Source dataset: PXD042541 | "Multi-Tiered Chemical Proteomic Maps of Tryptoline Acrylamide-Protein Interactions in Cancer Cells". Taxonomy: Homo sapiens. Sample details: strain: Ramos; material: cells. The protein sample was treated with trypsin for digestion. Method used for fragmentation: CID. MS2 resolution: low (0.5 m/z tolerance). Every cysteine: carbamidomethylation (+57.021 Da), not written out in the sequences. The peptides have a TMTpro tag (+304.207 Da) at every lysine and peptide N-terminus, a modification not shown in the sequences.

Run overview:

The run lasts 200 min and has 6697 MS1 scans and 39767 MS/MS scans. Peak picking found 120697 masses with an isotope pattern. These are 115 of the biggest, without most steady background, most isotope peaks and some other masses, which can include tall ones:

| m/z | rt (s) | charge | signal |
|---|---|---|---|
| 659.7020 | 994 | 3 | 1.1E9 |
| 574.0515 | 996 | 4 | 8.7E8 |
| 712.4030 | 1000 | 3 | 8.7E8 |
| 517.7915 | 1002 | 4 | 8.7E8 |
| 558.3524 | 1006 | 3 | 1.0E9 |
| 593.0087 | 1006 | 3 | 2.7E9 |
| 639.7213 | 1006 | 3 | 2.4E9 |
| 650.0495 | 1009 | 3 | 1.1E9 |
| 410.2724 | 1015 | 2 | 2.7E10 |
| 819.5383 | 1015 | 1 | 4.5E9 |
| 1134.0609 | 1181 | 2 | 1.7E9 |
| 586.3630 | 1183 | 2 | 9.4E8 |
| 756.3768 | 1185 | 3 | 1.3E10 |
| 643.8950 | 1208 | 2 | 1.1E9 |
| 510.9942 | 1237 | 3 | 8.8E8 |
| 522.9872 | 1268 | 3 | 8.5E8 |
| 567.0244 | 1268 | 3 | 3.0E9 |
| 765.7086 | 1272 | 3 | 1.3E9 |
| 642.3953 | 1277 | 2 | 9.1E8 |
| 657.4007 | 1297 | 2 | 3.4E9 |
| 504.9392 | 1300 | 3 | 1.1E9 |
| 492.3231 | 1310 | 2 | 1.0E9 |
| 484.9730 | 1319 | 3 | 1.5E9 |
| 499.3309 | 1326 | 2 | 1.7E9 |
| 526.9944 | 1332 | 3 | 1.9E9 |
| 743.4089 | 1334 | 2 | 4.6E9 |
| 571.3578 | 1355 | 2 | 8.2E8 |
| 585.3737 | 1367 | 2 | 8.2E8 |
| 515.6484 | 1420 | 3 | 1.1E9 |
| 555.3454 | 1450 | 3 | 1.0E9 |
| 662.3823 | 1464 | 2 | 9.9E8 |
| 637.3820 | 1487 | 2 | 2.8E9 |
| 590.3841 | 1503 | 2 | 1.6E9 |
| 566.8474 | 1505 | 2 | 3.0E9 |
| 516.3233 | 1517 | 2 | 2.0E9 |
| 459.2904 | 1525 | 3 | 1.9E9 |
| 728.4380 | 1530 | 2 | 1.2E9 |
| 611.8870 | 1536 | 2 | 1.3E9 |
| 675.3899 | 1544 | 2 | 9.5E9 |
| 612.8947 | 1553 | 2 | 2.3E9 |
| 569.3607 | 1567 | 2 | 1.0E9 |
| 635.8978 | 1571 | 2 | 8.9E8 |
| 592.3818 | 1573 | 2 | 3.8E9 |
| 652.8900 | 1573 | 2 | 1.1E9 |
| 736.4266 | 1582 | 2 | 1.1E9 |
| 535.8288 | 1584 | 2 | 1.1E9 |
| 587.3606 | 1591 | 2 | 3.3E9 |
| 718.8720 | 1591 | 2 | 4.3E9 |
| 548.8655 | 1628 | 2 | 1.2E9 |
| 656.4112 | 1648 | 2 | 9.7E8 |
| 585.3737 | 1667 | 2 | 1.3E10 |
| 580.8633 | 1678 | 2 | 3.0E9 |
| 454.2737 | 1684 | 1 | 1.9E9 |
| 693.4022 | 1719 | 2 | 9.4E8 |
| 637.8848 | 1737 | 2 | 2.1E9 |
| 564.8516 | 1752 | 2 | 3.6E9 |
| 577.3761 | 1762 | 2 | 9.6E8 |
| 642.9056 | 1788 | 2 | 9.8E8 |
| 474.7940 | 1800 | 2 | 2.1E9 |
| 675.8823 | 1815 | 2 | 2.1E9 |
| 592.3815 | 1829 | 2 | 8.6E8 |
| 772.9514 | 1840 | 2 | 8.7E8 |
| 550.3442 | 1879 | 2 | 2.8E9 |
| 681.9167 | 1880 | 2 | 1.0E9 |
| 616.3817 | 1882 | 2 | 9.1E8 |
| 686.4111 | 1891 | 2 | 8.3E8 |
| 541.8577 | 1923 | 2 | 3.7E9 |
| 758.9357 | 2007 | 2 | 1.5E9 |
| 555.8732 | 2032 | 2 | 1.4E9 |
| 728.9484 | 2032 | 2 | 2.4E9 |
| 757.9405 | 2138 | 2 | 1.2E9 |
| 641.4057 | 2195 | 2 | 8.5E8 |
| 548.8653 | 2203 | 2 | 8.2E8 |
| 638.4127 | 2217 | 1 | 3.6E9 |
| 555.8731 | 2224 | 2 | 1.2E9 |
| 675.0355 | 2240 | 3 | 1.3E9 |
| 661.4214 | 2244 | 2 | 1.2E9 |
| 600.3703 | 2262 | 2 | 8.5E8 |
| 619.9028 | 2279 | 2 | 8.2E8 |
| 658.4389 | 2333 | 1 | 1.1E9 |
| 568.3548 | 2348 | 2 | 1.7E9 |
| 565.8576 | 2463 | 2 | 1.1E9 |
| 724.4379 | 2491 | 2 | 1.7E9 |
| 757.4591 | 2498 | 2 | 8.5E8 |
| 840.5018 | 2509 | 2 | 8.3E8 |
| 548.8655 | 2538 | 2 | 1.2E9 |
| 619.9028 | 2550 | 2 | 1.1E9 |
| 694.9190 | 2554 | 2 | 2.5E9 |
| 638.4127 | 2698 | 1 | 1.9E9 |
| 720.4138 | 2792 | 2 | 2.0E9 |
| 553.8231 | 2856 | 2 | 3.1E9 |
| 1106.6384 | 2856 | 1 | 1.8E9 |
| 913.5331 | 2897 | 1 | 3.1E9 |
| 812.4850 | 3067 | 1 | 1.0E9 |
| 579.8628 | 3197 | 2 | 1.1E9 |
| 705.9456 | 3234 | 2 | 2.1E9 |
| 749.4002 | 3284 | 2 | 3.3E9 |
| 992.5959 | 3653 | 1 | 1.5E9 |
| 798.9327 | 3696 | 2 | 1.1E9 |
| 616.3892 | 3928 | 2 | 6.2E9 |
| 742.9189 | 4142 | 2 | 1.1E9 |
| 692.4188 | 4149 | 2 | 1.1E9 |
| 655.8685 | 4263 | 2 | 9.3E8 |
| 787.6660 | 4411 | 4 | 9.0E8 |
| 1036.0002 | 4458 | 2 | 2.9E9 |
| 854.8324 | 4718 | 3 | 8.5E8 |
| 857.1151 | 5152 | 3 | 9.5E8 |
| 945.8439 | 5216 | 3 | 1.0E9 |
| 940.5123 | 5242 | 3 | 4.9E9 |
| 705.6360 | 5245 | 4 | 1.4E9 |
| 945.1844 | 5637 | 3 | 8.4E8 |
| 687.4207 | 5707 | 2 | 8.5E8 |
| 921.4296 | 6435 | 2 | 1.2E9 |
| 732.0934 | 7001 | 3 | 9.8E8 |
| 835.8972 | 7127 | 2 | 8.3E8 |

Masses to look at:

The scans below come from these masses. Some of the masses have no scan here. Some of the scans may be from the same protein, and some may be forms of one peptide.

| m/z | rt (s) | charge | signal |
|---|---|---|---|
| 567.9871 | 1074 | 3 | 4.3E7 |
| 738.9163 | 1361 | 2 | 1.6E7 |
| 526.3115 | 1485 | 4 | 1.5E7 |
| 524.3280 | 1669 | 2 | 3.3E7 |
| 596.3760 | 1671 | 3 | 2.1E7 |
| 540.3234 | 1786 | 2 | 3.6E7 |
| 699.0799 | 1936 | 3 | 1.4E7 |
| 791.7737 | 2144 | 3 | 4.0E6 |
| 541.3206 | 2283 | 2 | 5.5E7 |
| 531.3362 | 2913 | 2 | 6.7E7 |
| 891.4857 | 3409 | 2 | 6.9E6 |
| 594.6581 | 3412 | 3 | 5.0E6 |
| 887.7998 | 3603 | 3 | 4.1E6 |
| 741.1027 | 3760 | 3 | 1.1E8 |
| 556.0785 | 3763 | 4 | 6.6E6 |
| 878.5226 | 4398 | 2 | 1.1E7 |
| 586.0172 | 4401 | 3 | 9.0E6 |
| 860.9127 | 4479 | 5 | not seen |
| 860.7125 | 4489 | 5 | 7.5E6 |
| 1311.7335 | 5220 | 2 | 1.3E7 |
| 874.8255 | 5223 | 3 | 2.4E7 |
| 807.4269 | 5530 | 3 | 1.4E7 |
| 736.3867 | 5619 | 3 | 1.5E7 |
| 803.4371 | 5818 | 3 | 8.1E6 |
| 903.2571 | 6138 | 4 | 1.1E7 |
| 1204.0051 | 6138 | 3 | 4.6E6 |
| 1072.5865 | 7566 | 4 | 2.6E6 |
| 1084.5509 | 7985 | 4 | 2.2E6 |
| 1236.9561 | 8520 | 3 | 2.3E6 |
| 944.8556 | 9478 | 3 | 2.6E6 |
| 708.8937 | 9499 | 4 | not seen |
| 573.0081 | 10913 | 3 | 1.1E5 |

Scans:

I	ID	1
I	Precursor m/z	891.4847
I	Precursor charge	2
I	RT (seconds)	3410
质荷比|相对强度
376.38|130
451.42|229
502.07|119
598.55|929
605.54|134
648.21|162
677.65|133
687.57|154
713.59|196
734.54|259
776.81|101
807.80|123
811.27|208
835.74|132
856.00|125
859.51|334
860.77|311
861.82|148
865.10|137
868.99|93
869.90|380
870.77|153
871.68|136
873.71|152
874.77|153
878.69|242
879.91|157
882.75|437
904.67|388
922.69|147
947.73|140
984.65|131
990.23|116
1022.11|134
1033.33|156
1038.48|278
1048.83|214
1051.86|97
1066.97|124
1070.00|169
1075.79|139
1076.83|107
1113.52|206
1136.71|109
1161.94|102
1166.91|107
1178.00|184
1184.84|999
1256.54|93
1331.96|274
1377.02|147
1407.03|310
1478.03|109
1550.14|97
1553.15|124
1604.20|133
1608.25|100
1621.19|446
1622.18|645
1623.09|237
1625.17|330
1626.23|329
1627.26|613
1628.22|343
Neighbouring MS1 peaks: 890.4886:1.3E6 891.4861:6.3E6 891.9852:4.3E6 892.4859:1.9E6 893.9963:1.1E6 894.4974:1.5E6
Marked peaks: b1 = 376.38; y1 = 451.42; y2 = 598.55; b3 = 605.54; y3 = 713.59; b4 = 734.54; b5 = 835.74; y4 = 860.77; y4 iso1 = 861.82; precursor-H2O²⁺ = 882.75; b6-H2O = 904.67; b6 = 922.69; y5 = 947.73; y6 = 1048.83; b7-H2O = 1051.86; b8-H2O = 1166.91; y7 = 1178.00; b8 = 1184.84; b9 = 1331.96; y9 = 1407.03
Matches:
1) ATQETSFDFK (99%)
Source protein: Nucleolus and neural progenitor protein (NEPRO, Q6NW34)

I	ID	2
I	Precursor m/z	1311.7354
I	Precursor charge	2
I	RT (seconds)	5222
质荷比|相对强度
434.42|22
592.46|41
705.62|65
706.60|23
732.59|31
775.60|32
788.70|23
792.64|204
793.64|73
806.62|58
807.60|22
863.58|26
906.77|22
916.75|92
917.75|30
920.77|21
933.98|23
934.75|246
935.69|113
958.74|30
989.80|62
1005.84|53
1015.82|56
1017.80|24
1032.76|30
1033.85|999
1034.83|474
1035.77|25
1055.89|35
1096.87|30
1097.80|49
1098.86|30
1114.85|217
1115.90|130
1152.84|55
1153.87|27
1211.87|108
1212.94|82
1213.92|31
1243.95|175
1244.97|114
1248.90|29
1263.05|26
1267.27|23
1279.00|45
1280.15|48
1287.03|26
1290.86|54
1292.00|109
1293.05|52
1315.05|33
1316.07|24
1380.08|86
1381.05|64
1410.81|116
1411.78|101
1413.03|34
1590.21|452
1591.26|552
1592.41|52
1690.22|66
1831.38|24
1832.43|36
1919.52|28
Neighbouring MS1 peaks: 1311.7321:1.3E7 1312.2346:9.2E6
Marked peaks: b1 = 434.42; b3 = 592.46; b4 = 705.62; b4 iso1 = 706.60; y8-NH3 = 775.60; b5-H2O = 788.70; y8 = 792.64; y8 iso1 = 793.64; b5 = 806.62; b5 iso1 = 807.60; y9 = 863.58; a6 = 906.77; b6-H2O = 916.75; y10 = 920.77; b6 = 934.75; b6 iso1 = 935.69; a7 = 1005.84; b7-H2O = 1015.82; y11 = 1017.80; b7 = 1033.85; b7 iso1 = 1034.83; y12-H2O = 1096.87; y12-NH3 = 1097.80; y12-NH3 iso1 = 1098.86; y12 = 1114.85; y12 iso1 = 1115.90; y13 = 1211.87; y13 iso1 = 1212.94; b9 = 1243.95; b9 iso1 = 1244.97; a10 = 1287.03; y14-H2O = 1290.86; y14-NH3 = 1292.00; y14-NH3 iso1 = 1293.05; b10 = 1315.05; b10 iso1 = 1316.07; y15 = 1380.08; y15 iso1 = 1381.05; y17 = 1590.21; y17 iso1 = 1591.26; b16 = 1831.38
Matches:
1) EGTLTQVPLAPPPPGAPPSPAPAR (99%)
Source protein: Protein PRRC2A (PRRC2A, P48634)

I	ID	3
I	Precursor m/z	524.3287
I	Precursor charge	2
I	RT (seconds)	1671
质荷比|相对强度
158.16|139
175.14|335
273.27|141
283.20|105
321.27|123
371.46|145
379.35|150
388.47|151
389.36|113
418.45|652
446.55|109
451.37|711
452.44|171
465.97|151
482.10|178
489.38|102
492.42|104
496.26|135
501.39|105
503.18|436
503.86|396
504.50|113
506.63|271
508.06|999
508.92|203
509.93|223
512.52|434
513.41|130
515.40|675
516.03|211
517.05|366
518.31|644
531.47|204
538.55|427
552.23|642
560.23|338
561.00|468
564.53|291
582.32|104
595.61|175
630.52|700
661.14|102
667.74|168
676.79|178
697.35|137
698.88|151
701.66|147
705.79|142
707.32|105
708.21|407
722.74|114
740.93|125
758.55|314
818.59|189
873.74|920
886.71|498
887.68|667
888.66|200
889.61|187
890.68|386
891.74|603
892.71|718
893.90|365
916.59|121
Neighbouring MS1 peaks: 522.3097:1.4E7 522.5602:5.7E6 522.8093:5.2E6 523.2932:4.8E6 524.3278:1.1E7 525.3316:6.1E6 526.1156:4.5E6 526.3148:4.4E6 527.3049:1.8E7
Marked peaks: y1-NH3 = 158.16; y1 = 175.14; b1 = 418.45; y4 = 446.55; precursor-H2O²⁺ = 515.40; b2 = 531.47; y6 = 630.52; b5-H2O = 758.55; b6 = 873.74
Matches:
1) LLASSPR (55%)
2) anything else (45%)
Source protein: Protein FAM151A (FAM151A, Q8WW52), if the peptide is right

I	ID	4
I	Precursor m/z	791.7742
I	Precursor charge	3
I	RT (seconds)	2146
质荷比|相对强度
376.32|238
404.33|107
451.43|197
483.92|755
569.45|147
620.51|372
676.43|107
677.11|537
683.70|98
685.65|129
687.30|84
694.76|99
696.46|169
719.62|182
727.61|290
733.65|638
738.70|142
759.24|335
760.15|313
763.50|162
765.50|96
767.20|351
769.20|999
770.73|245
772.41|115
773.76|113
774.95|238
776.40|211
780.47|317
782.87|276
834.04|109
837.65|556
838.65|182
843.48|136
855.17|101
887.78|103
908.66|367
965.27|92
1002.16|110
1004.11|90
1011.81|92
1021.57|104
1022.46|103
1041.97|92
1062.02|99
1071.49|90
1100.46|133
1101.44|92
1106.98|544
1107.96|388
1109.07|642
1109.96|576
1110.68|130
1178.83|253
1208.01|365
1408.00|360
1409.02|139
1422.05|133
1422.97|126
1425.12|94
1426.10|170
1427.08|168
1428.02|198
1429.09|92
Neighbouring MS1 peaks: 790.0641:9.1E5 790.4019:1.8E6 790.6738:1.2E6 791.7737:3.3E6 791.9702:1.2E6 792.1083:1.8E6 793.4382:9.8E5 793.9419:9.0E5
Marked peaks: b4²⁺ = 483.92; y5 = 569.45; b7²⁺ = 620.51; b8²⁺ = 677.11; y7 = 683.70; b9²⁺ = 733.65; y8-NH3 = 763.50; b10²⁺ = 769.20; y8 = 780.47; y9 = 837.65; y9 iso1 = 838.65; y10 = 908.66; y11 = 1021.57; b18²⁺ = 1100.46; b6 = 1110.68; y15 = 1408.00; y15 iso1 = 1409.02
Matches:
1) GKGDGSELLAGPGGPPAER (99%)
Source protein: Proline-rich protein 12 (PRR12, Q9ULL5)

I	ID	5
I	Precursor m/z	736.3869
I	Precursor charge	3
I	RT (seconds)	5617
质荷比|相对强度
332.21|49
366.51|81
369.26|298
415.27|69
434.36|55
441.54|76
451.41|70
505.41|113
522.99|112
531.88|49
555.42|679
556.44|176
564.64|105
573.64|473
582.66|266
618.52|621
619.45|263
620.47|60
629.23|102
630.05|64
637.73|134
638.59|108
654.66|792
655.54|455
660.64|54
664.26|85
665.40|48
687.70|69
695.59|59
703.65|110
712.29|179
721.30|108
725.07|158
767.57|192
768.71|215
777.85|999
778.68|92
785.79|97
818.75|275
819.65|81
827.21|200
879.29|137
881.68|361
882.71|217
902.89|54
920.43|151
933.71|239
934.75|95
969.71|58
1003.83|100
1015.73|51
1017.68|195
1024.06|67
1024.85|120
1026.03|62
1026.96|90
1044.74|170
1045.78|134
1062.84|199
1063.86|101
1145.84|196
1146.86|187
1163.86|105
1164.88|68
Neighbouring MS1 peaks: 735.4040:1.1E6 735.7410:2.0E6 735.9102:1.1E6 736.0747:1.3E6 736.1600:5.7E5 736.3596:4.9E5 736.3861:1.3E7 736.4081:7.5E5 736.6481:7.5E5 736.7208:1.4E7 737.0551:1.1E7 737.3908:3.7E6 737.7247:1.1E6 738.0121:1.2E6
Marked peaks: y3 = 369.26; b1 = 434.36; y7²⁺ = 441.54; b2 = 505.41; y8²⁺ = 522.99; y4 = 555.42; y4 iso1 = 556.44; y9-H2O²⁺ = 564.64; y9²⁺ = 573.64; b8²⁺ = 582.66; b3 = 618.52; b3 iso1 = 619.45; y5 = 654.66; b9²⁺ = 664.26; y11²⁺ = 695.59; a4 = 703.65; b10-H2O²⁺ = 712.29; b10²⁺ = 721.30; y6 = 767.57; b11-H2O²⁺ = 768.71; b11²⁺ = 777.85; b5 = 818.75; b5 iso1 = 819.65; b12²⁺ = 827.21; y7 = 881.68; y7 iso1 = 882.71; b13²⁺ = 920.43; b6 = 933.71; b6 iso1 = 934.75; y8 = 1044.74; y8 iso1 = 1045.78; b7 = 1062.84; b7 iso1 = 1063.86; y9 = 1145.84; b8 = 1163.86; b8 iso1 = 1164.88
Matches:
1) EALISDETYNIVWGHR (99%)
Source protein: DGAT1/2-independent enzyme synthesizing storage lipids (TMEM68, Q96MH6)

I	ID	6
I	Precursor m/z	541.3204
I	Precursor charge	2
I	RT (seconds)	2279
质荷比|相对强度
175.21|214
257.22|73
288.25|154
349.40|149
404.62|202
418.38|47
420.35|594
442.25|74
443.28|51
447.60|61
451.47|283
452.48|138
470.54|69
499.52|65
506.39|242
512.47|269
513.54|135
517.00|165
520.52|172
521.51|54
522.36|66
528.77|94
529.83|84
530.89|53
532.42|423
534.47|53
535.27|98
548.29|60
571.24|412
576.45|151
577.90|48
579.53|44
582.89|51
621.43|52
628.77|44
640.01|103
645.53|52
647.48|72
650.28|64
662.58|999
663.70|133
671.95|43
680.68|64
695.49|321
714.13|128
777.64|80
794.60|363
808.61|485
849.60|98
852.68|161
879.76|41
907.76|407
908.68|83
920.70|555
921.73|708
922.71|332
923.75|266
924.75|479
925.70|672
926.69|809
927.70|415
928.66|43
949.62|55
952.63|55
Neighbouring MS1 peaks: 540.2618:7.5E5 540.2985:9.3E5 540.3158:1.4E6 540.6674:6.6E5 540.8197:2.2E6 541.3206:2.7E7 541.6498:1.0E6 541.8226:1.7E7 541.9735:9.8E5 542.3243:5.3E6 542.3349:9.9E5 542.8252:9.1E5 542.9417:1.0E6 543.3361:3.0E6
Marked peaks: y1 = 175.21; y2 = 288.25; y3-NH3 = 418.38; y4 = 506.39; precursor-H2O²⁺ = 532.42; b3 = 576.45; b4 = 647.48; b5 = 794.60
Matches:
1) AAEAFLR (50%)
2) DGAFLVR (10%)
3) anything else (40%)
Source protein: Ribosome biogenesis protein BMS1 homolog (BMS1, Q14692), if the peptide is right

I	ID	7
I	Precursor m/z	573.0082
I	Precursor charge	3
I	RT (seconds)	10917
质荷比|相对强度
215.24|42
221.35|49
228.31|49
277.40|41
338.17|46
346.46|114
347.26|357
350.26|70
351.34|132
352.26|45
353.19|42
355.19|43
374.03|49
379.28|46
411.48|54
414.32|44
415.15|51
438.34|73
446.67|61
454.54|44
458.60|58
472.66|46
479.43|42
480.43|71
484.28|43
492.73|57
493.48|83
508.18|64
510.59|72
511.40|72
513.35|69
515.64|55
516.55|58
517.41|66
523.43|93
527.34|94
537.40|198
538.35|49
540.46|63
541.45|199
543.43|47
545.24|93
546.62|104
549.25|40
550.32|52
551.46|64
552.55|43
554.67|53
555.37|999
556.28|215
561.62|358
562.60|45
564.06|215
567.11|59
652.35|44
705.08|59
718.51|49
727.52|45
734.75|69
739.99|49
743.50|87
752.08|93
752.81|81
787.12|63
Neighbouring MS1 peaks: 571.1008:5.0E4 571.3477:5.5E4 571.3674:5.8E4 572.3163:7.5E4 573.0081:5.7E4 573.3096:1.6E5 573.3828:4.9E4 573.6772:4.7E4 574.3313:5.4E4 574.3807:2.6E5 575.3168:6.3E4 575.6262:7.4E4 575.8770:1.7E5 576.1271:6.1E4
Marked peaks: nothing assigned
Matches: unknown

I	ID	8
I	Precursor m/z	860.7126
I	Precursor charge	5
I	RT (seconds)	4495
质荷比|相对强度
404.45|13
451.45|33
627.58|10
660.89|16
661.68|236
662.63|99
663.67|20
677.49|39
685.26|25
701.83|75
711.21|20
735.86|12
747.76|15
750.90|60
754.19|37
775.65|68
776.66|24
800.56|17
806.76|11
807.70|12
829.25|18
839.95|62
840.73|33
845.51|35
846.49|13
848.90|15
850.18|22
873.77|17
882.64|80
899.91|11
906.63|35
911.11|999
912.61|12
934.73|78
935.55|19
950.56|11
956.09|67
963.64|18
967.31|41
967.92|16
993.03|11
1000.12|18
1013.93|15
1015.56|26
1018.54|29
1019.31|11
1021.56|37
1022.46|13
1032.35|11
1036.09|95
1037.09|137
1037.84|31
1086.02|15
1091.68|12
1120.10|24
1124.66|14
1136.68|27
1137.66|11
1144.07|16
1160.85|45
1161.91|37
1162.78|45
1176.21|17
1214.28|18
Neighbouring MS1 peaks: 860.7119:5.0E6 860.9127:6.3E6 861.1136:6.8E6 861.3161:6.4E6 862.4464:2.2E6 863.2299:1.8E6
Marked peaks: y1 = 451.45; y3 = 661.68; b4 = 775.65; y10²⁺ = 1015.56; b13²⁺ = 1021.56
Matches:
1) VEELPPKPLEQGDETPKPPKPDPLK (99%)
Source protein: Protein PRRC2A (PRRC2A, P48634)

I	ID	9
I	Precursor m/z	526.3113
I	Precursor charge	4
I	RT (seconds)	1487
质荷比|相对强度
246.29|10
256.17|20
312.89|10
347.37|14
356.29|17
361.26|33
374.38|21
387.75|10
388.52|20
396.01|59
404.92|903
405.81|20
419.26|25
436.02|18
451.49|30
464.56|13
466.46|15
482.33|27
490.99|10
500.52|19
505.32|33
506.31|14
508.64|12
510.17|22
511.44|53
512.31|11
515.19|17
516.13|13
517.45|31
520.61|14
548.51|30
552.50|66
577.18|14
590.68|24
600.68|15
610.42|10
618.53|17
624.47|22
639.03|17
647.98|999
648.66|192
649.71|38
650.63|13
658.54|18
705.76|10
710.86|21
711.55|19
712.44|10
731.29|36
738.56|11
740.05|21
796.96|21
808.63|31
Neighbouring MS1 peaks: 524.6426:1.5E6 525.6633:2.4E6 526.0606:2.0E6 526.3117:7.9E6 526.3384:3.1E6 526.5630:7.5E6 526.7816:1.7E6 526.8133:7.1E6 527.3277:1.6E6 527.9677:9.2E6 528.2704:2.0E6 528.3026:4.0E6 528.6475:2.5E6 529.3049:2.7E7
Marked peaks: y3 = 374.38; y7²⁺ = 404.92; b2 = 505.32; b2 iso1 = 506.31; y4 = 511.44; y4 iso1 = 512.31; y5 = 624.47; b6²⁺ = 647.98; b8²⁺ = 740.05; y7 = 808.63
Matches:
1) SILEKDPSIHQAR (99%)
Source protein: Tetratricopeptide repeat protein 1 (TTC1, Q99614)

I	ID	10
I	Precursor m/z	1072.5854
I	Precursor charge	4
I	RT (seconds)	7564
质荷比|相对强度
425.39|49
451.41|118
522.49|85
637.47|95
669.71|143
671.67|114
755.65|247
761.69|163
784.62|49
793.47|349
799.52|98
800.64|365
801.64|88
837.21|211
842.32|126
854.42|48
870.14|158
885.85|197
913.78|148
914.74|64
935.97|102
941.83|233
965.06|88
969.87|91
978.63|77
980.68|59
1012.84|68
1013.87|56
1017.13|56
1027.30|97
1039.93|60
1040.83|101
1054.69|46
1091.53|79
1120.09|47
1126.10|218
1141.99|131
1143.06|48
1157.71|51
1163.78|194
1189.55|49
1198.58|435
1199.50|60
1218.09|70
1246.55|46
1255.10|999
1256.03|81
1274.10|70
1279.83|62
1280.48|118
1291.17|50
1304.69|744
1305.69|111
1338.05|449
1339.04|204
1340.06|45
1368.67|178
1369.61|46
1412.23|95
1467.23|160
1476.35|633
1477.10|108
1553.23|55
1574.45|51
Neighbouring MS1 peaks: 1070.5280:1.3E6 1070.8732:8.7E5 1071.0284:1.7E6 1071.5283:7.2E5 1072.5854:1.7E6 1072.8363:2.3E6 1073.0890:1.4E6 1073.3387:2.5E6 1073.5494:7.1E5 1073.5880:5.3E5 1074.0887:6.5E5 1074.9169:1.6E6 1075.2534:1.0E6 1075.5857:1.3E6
Marked peaks: y1 = 451.41; y2 = 522.49; y3 = 637.47; y9²⁺ = 669.71; b6²⁺ = 671.67; b8²⁺ = 784.62; y4 = 800.64; y4 iso1 = 801.64; b9²⁺ = 842.32; b10²⁺ = 885.85; y5 = 913.78; y5 iso1 = 914.74; a3 or b12²⁺ = 969.87; y6 = 1012.84; b13²⁺ = 1027.30; b14²⁺ = 1091.53; y7 or b15²⁺ = 1141.99; b16-H2O²⁺ = 1189.55; b16²⁺ = 1198.58; b17²⁺ = 1255.10; y29³⁺ = 1291.17; b18²⁺ = 1304.69; y9 = 1338.05; y9 iso1 = 1339.04; b19²⁺ = 1368.67; b20²⁺ = 1412.23; b21-H2O²⁺ = 1467.23; y11 = 1553.23
Matches:
1) IKFETNPEDSPADQTLIVQSQPVEVIYDAK (99%)
Source protein: Intermembrane lipid transfer protein VPS13C (VPS13C, Q709C8)

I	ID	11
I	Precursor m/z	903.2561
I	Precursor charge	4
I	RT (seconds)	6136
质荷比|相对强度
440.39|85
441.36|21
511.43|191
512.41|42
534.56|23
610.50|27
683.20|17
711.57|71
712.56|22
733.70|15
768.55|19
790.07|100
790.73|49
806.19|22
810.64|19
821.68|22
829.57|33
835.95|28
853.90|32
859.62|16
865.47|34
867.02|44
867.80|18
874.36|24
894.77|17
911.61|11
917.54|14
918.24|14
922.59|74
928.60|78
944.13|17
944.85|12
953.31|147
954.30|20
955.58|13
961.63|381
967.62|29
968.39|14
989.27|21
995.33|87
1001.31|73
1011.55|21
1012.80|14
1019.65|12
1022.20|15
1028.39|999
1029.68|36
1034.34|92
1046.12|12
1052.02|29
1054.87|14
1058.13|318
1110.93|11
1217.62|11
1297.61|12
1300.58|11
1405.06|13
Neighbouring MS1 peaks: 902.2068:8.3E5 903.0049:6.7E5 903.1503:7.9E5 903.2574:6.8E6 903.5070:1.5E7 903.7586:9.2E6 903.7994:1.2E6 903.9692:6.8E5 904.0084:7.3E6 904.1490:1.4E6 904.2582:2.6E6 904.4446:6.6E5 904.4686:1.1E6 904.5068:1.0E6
Marked peaks: y4 = 440.39; y4 iso1 = 441.36; y5 = 511.43; y5 iso1 = 512.41; b5²⁺ = 534.56; y6 = 610.50; y7 = 711.57; y7 iso1 = 712.56; b10²⁺ = 790.07; y17²⁺ = 853.90; b12²⁺ = 874.36; b14²⁺ = 953.31
Matches:
1) GSEGKPSLTLPASAPGPEEALTTVTVAPAPR (99%)
Source protein: Protein PRRC2A (PRRC2A, P48634)

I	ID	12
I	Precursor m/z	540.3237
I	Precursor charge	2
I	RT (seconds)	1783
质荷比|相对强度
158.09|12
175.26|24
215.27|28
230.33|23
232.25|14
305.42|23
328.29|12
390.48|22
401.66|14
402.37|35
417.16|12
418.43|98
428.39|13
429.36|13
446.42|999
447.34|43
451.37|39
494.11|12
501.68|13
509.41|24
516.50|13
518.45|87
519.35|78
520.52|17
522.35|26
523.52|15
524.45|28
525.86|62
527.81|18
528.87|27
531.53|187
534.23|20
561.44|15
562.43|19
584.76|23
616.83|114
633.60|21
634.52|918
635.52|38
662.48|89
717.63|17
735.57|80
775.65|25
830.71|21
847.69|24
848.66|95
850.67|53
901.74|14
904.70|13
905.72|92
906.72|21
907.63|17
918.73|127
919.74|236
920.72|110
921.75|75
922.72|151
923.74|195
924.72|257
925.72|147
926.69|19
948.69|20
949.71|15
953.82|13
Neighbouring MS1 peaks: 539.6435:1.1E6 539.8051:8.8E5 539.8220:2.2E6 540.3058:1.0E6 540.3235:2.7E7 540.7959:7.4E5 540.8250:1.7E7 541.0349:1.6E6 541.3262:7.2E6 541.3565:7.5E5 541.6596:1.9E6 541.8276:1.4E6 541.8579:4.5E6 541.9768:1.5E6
Marked peaks: y1 = 175.26; y2-NH3 = 215.27; a1 = 390.48; b1 = 418.43; y4 = 446.42; y4 iso1 = 447.34; precursor-H2O²⁺ = 531.53; b3 = 634.52; b3 iso1 = 635.52; y6 = 662.48; b4 = 735.57; b5-H2O = 830.71; b5 = 848.66; b6 = 905.72; b6 iso1 = 906.72
Matches:
1) LTDTLGR (99%)
Source protein: Cystathionine beta-synthase (CBS, P35520)

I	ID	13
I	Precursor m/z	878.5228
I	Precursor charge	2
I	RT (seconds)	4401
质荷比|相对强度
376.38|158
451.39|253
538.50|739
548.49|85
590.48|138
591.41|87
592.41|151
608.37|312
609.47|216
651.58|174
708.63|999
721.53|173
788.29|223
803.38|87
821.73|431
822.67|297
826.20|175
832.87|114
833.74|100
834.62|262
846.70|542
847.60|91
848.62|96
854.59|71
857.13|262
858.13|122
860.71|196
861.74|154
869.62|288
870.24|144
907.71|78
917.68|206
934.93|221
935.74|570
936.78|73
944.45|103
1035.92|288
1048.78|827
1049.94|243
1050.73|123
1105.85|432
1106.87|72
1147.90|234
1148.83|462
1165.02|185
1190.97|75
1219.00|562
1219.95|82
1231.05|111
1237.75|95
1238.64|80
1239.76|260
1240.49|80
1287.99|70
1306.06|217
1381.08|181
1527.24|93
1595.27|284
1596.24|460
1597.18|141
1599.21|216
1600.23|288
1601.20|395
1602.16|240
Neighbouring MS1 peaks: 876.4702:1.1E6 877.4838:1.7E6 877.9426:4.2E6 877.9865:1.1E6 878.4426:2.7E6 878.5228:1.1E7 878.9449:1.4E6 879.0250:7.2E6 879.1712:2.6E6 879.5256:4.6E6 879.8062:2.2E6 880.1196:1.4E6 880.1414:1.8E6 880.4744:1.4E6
Marked peaks: b1 = 376.38; y1 = 451.39; y2 = 538.50; b3 = 592.41; y3 = 651.58; y4 = 708.63; b4 = 721.53; y5 = 821.73; precursor-H2O²⁺ = 869.62; a6 = 907.71; b6-H2O = 917.68; y6 = 934.93; b6 = 935.74; b6 iso1 = 936.78; y7 = 1035.92; b7 = 1048.78; b7 iso1 = 1049.94; b8 = 1105.85; b8 iso1 = 1106.87; y8-NH3 = 1147.90; y8 = 1165.02; a9 = 1190.97; b9 = 1219.00; b9 iso1 = 1219.95; b10-H2O = 1287.99; b10 = 1306.06; y10 = 1381.08
Matches:
1) ASEETLLGISK (99%)
Source protein: Nucleolus and neural progenitor protein (NEPRO, Q6NW34)

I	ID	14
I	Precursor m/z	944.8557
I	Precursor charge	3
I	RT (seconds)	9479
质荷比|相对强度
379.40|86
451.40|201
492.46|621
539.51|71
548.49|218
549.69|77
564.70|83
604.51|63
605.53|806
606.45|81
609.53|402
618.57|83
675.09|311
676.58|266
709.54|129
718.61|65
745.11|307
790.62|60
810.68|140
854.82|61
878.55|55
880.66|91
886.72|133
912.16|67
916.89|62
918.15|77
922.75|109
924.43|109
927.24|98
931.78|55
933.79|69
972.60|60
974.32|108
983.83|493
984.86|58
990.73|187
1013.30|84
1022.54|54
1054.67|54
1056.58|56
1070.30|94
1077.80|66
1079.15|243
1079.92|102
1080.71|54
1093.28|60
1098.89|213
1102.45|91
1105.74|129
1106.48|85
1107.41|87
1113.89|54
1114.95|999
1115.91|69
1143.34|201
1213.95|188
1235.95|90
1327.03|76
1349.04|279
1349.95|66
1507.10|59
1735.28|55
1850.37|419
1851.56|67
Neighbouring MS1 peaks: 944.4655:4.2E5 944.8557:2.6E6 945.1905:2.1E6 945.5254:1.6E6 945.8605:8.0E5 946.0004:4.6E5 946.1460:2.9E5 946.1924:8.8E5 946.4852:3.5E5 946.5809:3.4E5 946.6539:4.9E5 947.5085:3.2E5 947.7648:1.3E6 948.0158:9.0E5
Marked peaks: y1 = 451.40; y7²⁺ = 492.46; b7²⁺ = 539.51; y2 = 548.49; y3 = 605.53; y3 iso1 = 606.45; b9²⁺ = 618.57; b10²⁺ = 675.09; y4 = 676.58; b11-H2O²⁺ = 709.54; b11²⁺ = 718.61; b12-H2O²⁺ = 745.11; b4 = 790.62; b13²⁺ = 810.68; y15²⁺ = 878.55; y6 = 886.72; b15-H2O²⁺ = 916.89; b6-H2O = 972.60; b16²⁺ = 974.32; y7 = 983.83; y7 iso1 = 984.86; b6 = 990.73; y18-H2O²⁺ = 1013.30; b18-H2O²⁺ = 1070.30; b7 = 1077.80; b18²⁺ = 1079.15; y8 = 1098.89; b19-H2O²⁺ = 1105.74; b19²⁺ = 1114.95; b20²⁺ = 1143.34; y9 = 1213.95; b9 = 1235.95; y10 = 1327.03; b10 = 1349.04; b10 iso1 = 1349.95; b12 = 1507.10; b14 = 1735.28; b15 = 1850.37; b15 iso1 = 1851.56
Matches:
1) DLQESISSAISALDDPPLAGPK (99%)
Source protein: Proline-rich protein 12 (PRR12, Q9ULL5)

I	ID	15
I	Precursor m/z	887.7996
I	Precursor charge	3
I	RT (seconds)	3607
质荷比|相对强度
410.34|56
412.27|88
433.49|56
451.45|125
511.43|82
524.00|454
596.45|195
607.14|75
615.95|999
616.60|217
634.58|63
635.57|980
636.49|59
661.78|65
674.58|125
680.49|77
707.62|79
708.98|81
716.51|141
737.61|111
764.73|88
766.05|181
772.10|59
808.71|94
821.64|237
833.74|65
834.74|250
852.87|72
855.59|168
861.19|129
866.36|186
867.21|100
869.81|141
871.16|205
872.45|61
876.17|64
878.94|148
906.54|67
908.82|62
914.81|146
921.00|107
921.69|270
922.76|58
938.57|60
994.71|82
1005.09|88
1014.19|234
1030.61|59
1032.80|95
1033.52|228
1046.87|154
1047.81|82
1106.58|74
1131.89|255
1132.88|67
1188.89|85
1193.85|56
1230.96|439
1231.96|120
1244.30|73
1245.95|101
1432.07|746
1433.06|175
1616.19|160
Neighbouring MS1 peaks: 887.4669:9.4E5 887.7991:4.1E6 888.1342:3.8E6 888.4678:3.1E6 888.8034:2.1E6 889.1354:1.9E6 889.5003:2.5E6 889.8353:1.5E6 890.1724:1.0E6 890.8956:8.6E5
Marked peaks: y1-H2O = 433.49; y1 = 451.45; y8²⁺ = 524.00; y10²⁺ = 615.95; y3 = 635.57; y3 iso1 = 636.49; b4 = 674.58; y11²⁺ = 680.49; b12-H2O²⁺ = 707.62; b12²⁺ = 716.51; y13²⁺ = 737.61; y4 = 764.73; y14²⁺ = 766.05; b14²⁺ = 808.71; y5 = 821.64; b5 = 834.74; y16²⁺ = 871.16; y17²⁺ = 914.81; b6 = 921.69; b6 iso1 = 922.76; y18²⁺ = 994.71; b19²⁺ = 1014.19; y8 = 1046.87; y8 iso1 = 1047.81; b8 = 1131.89; b8 iso1 = 1132.88; b9 = 1188.89; y10 = 1230.96; y10 iso1 = 1231.96; b10 = 1245.95; b12 = 1432.07; b12 iso1 = 1433.06; b14 = 1616.19
Matches:
1) ANLACSPLGGGEPSPGAGEPSK (99%)
Source protein: Proline-rich protein 12 (PRR12, Q9ULL5)

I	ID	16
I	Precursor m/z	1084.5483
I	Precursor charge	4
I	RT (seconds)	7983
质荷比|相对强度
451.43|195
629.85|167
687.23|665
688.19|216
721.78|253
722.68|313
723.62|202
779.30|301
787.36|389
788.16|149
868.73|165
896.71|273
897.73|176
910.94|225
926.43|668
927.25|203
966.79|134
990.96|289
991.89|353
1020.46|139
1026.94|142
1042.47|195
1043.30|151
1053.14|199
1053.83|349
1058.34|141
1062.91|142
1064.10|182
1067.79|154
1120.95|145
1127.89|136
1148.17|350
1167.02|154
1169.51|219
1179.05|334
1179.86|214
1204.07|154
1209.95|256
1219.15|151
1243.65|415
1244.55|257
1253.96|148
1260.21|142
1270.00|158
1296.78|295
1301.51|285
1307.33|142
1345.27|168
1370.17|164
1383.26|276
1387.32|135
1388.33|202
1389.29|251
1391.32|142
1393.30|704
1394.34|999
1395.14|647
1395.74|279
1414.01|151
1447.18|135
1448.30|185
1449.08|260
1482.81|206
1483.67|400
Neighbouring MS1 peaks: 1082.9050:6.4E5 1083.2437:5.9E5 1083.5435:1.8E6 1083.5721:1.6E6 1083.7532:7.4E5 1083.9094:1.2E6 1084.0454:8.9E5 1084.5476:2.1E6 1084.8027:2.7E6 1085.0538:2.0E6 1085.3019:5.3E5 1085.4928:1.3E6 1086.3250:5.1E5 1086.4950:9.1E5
Marked peaks: y1 = 451.43; b6²⁺ = 687.23; b7²⁺ = 722.68; y8²⁺ = 779.30; b8²⁺ = 787.36; b9²⁺ = 868.73; y5 = 896.71; y5 iso1 = 897.73; b10²⁺ = 926.43; y11²⁺ = 991.89; y21³⁺ = 1026.94; y15²⁺ = 1179.05
Matches:
1) LKEMFDAEYDEGESTYFDDLKGEMQK (95%)
Source protein: Ribosome biogenesis protein BMS1 homolog (BMS1, Q14692)

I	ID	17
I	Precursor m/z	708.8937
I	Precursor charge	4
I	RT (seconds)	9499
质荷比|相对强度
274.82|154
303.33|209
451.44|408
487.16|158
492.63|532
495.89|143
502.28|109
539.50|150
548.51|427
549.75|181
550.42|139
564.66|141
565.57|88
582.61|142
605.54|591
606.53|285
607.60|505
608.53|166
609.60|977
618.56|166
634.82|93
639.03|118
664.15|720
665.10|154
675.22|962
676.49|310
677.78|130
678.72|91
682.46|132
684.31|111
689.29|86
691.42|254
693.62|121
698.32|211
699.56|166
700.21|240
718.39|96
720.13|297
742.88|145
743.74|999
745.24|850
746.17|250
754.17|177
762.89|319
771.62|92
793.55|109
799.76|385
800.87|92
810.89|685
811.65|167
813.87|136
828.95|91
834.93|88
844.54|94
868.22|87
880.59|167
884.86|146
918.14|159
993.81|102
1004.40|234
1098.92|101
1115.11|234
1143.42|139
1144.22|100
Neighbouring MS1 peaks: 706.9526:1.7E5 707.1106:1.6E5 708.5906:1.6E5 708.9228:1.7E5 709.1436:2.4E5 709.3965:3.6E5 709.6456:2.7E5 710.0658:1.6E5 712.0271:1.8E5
The same neutral mass as scan 14, at another charge and at about the same time. Shared peaks include that scan's b13²⁺, b20²⁺, y1, y2, y3, y4, y7²⁺ and y8.
Marked peaks: y2²⁺ = 274.82; y3²⁺ = 303.33; y1 = 451.44; y7²⁺ = 492.63; y2 = 548.51; y3 = 605.54; y3 iso1 = 606.53; y9²⁺ = 607.60; y10²⁺ = 664.15; b10²⁺ = 675.22; y4 = 676.49; b11²⁺ = 718.39; y12²⁺ = 742.88; b12-H2O²⁺ = 745.24; b12²⁺ = 754.17; y5-H2O = 771.62; y13²⁺ = 799.76; b13²⁺ = 810.89; y14²⁺ = 834.93; b14²⁺ = 868.22; y8 = 1098.92; b20²⁺ = 1143.42
Matches:
1) DLQESISSAISALDDPPLAGPK (99%)
Source protein: Proline-rich protein 12 (PRR12, Q9ULL5)

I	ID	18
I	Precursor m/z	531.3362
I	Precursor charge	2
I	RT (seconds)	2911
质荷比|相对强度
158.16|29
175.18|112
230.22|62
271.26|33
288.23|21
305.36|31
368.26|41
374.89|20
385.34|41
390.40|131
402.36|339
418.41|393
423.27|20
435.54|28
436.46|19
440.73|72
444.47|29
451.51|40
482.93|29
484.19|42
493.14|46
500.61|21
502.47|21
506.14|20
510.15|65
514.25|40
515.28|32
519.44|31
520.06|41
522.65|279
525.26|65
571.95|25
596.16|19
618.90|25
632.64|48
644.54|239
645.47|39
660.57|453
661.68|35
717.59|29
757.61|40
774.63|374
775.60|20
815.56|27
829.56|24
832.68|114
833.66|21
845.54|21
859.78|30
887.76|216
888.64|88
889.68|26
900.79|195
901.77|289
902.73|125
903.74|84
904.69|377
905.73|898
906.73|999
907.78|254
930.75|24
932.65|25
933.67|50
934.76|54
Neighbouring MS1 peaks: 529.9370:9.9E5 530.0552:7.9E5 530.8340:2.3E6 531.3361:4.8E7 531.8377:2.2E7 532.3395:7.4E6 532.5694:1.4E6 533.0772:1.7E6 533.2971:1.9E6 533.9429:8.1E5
Marked peaks: y1-NH3 = 158.16; y1 = 175.18; y4-NH3 = 385.34; a1 = 390.40; y4 = 402.36; b1 = 418.41; a2 = 519.44; precursor-H2O²⁺ = 522.65; y6 = 644.54; y6 iso1 = 645.47; b3 = 660.57; b3 iso1 = 661.68; b4 = 717.59; b6 = 887.76; b6 iso1 = 888.64
Matches:
1) LELGLGR (60%)
2) LELGGLR (30%)
Source protein: Proline-rich protein 12 (PRR12, Q9ULL5) (or a close relative), if the peptide is right

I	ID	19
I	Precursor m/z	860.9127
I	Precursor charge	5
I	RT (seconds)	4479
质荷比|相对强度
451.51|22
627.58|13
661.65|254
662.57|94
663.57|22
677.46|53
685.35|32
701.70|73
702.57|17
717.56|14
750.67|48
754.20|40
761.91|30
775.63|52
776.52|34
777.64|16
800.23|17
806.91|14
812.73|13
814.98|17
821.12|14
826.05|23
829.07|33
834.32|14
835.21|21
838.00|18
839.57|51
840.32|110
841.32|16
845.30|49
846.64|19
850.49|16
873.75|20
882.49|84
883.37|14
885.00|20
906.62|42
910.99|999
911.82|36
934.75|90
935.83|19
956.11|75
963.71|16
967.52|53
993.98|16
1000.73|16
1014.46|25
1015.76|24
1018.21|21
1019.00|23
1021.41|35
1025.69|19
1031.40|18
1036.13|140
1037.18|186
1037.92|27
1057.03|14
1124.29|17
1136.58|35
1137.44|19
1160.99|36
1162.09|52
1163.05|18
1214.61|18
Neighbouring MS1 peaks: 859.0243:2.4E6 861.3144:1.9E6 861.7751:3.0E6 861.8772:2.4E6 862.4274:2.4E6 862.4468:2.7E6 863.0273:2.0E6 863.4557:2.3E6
Marked peaks: y1 = 451.51; y3 = 661.65; b7²⁺ = 701.70; b4 = 775.63; b13²⁺ = 1021.41
Matches:
1) VEELPPKPLEQGDETPKPPKPDPLK picked at isotope +1 (98%)
Source protein: Protein PRRC2A (PRRC2A, P48634)

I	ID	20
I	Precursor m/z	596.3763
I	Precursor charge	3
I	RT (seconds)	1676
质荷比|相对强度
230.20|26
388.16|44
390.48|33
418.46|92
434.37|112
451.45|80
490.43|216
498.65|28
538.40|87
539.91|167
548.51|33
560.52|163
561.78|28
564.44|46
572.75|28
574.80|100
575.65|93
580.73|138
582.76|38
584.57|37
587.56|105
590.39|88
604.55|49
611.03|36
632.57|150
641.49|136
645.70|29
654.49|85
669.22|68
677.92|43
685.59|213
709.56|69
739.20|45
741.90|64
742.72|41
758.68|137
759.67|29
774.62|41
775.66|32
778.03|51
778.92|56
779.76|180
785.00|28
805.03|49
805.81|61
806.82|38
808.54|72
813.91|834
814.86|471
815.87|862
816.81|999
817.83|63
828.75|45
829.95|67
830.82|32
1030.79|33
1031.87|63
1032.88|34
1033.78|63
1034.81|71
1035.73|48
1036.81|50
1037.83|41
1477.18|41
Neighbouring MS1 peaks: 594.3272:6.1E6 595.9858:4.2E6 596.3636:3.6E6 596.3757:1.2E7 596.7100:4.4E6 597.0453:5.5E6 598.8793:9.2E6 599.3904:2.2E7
Marked peaks: a1 = 390.48; b1 = 418.46; y1-NH3 = 434.37; y1 = 451.45; b3²⁺ = 490.43; b4²⁺ = 539.91; b5²⁺ = 604.55; b6²⁺ = 669.22; y6²⁺ = 685.59; y3 = 709.56; y4 = 808.54
Matches:
1) IKEVEEK (85%)
2) anything else (15%)
Source protein: Proline-rich protein 12 (PRR12, Q9ULL5) (or a close relative)

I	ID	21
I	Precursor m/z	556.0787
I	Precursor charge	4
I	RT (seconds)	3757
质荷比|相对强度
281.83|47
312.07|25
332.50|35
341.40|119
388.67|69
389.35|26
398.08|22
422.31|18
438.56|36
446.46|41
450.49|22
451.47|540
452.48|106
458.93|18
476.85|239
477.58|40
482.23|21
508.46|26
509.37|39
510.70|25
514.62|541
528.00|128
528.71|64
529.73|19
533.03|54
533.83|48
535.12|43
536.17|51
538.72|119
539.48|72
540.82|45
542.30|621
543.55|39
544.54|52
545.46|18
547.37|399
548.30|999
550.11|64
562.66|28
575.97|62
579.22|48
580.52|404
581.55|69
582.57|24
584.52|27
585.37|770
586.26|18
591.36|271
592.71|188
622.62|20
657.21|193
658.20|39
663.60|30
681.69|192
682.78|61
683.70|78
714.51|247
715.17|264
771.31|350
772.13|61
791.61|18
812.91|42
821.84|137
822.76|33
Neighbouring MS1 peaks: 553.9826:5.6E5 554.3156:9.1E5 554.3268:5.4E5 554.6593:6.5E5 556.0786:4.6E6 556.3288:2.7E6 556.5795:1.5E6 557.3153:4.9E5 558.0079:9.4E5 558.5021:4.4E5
Marked peaks: y3²⁺ = 341.40; y1 = 451.47; y1 iso1 = 452.48; b2 = 509.37; b4²⁺ = 528.00; y2 = 580.52; y2 iso1 = 581.55; b5²⁺ = 592.71; b3 = 622.62; b6²⁺ = 657.21; y3 = 681.69; y3 iso1 = 682.78; b7²⁺ = 714.51; b8²⁺ = 771.31; b9²⁺ = 821.84
Matches:
1) GFLKEEDLTEK (99%)
Source protein: Cystathionine beta-synthase (CBS, P35520)

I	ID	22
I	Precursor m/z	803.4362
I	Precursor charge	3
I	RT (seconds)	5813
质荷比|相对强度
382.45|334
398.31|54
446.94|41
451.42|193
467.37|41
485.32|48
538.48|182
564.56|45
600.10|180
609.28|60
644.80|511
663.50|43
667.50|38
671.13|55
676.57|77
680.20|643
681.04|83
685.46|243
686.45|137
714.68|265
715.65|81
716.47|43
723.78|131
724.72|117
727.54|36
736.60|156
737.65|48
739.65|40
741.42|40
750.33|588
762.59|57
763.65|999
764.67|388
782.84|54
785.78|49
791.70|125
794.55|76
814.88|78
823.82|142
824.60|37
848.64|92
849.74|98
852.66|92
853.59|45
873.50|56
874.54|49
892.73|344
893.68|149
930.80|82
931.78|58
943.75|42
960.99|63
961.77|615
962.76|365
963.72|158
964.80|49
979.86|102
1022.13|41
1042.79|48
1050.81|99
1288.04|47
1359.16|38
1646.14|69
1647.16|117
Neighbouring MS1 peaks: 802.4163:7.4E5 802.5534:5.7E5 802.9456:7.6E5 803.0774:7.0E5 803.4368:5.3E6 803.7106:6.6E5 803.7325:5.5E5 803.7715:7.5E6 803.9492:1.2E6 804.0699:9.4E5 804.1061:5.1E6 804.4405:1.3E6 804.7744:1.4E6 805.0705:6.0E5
Marked peaks: y4²⁺ = 382.45; y5²⁺ = 446.94; y1 = 451.42; y2 = 538.48; b8-H2O²⁺ = 600.10; b8²⁺ = 609.28; b9²⁺ = 644.80; b10-H2O²⁺ = 671.13; b10²⁺ = 680.20; b11-H2O²⁺ = 714.68; b11²⁺ = 723.78; b12-H2O²⁺ = 750.33; y4 = 763.65; y4 iso1 = 764.67; b13²⁺ = 823.82; b4 = 848.64; y5 = 892.73; y5 iso1 = 893.68; b5-H2O = 943.75; b5 = 961.77; b5 iso1 = 962.76; b16²⁺ = 979.86; y7 = 1050.81; b9 = 1288.04; b13 = 1646.14
Matches:
1) DWELLPSAAASAEPQSK (99%)
Source protein: Protein PRRC2A (PRRC2A, P48634)

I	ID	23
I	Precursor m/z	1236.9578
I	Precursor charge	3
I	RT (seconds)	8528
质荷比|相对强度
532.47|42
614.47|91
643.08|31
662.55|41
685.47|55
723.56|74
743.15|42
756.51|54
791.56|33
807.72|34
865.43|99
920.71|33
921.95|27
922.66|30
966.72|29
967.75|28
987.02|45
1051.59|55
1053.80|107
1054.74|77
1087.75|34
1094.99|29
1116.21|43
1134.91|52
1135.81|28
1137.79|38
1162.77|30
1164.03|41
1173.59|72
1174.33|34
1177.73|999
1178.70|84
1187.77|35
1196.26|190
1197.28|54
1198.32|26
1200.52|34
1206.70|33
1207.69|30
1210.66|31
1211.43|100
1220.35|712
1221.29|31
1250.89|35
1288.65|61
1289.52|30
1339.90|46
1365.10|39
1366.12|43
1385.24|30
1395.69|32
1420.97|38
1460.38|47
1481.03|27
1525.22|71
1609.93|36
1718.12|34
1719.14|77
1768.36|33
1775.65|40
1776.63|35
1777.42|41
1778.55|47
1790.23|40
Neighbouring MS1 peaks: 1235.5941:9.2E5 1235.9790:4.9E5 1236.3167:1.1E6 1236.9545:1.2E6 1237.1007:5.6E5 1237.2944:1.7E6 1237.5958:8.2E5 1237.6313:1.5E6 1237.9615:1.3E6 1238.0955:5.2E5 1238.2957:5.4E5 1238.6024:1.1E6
Marked peaks: y6 = 662.55; y7 = 791.56; b10²⁺ = 865.43
Matches:
1) KLIYGTVTEDNEEEDDDTLEELGGLFR (90%)
Source protein: Ribosome biogenesis protein BMS1 homolog (BMS1, Q14692)

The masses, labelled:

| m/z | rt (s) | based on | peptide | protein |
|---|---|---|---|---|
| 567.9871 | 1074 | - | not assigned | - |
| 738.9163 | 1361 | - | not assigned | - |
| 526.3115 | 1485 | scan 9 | SILEKDPSIHQAR | TTC1 |
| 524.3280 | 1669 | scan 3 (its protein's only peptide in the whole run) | LLASSPR (uncertain) | FAM151A, if the peptide is right (rests on one peptide) |
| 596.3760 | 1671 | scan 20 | IKEVEEK | PRR12 (or a close relative) |
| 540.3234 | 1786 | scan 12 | LTDTLGR | CBS |
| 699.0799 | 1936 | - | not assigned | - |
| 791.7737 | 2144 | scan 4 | GKGDGSELLAGPGGPPAER | PRR12 |
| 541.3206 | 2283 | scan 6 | AAEAFLR (only a guess) | BMS1, if the peptide is right |
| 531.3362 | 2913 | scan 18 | LELGLGR (uncertain) | PRR12 (or a close relative), if the peptide is right |
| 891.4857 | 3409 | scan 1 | ATQETSFDFK | NEPRO |
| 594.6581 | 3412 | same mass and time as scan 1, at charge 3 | ATQETSFDFK | NEPRO |
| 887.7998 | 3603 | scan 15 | ANLACSPLGGGEPSPGAGEPSK | PRR12 |
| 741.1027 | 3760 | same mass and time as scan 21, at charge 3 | GFLKEEDLTEK | CBS |
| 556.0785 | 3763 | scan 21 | GFLKEEDLTEK | CBS |
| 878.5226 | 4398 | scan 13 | ASEETLLGISK | NEPRO |
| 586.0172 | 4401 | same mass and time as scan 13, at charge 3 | ASEETLLGISK | NEPRO |
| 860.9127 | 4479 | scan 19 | VEELPPKPLEQGDETPKPPKPDPLK picked at isotope +1 | PRRC2A |
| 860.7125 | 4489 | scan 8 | VEELPPKPLEQGDETPKPPKPDPLK | PRRC2A |
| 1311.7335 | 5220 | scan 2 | EGTLTQVPLAPPPPGAPPSPAPAR | PRRC2A |
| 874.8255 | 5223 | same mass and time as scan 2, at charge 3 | EGTLTQVPLAPPPPGAPPSPAPAR | PRRC2A |
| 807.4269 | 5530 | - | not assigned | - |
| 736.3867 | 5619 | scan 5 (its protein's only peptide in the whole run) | EALISDETYNIVWGHR | TMEM68 (rests on one peptide) |
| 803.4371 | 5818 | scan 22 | DWELLPSAAASAEPQSK | PRRC2A |
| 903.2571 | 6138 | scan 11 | GSEGKPSLTLPASAPGPEEALTTVTVAPAPR | PRRC2A |
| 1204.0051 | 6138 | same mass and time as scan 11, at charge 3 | GSEGKPSLTLPASAPGPEEALTTVTVAPAPR | PRRC2A |
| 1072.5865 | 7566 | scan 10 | IKFETNPEDSPADQTLIVQSQPVEVIYDAK | VPS13C |
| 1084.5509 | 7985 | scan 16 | LKEMFDAEYDEGESTYFDDLKGEMQK | BMS1 |
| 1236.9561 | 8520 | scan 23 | KLIYGTVTEDNEEEDDDTLEELGGLFR | BMS1 |
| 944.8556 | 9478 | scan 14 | DLQESISSAISALDDPPLAGPK | PRR12 |
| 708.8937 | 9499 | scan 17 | DLQESISSAISALDDPPLAGPK | PRR12 |
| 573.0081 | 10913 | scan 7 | not assigned | - |

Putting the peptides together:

- Scans 1 and 13: 2 peptides of Nucleolus and neural progenitor protein (NEPRO, Q6NW34). These scans cover residues 268-278 and 323-332 of its 567 residues.
- Scans 2, 8, 11, 19 and 22: 4 peptides of Protein PRRC2A (PRRC2A, P48634). These scans cover residues 961-985, 1129-1152, 1270-1300 and 1798-1814 of its 2157 residues.
- Scans 4, 14, 15, 17 and 20: 4 peptides of Proline-rich protein 12 (PRR12, Q9ULL5). These scans cover residues 327-348, 617-635, 1267-1273 and 1393-1414 of its 2036 residues. 1 of the peptides could also come from a close relative. Scan 18 may belong here too.
- Scans 12 and 21: 2 peptides of Cystathionine beta-synthase (CBS, P35520). These scans cover residues 395-405 and 492-498 of its 551 residues.
- Scans 16 and 23: 2 peptides of Ribosome biogenesis protein BMS1 homolog (BMS1, Q14692). These scans cover residues 691-717 and 832-857 of its 1282 residues. Scan 6 may belong here too.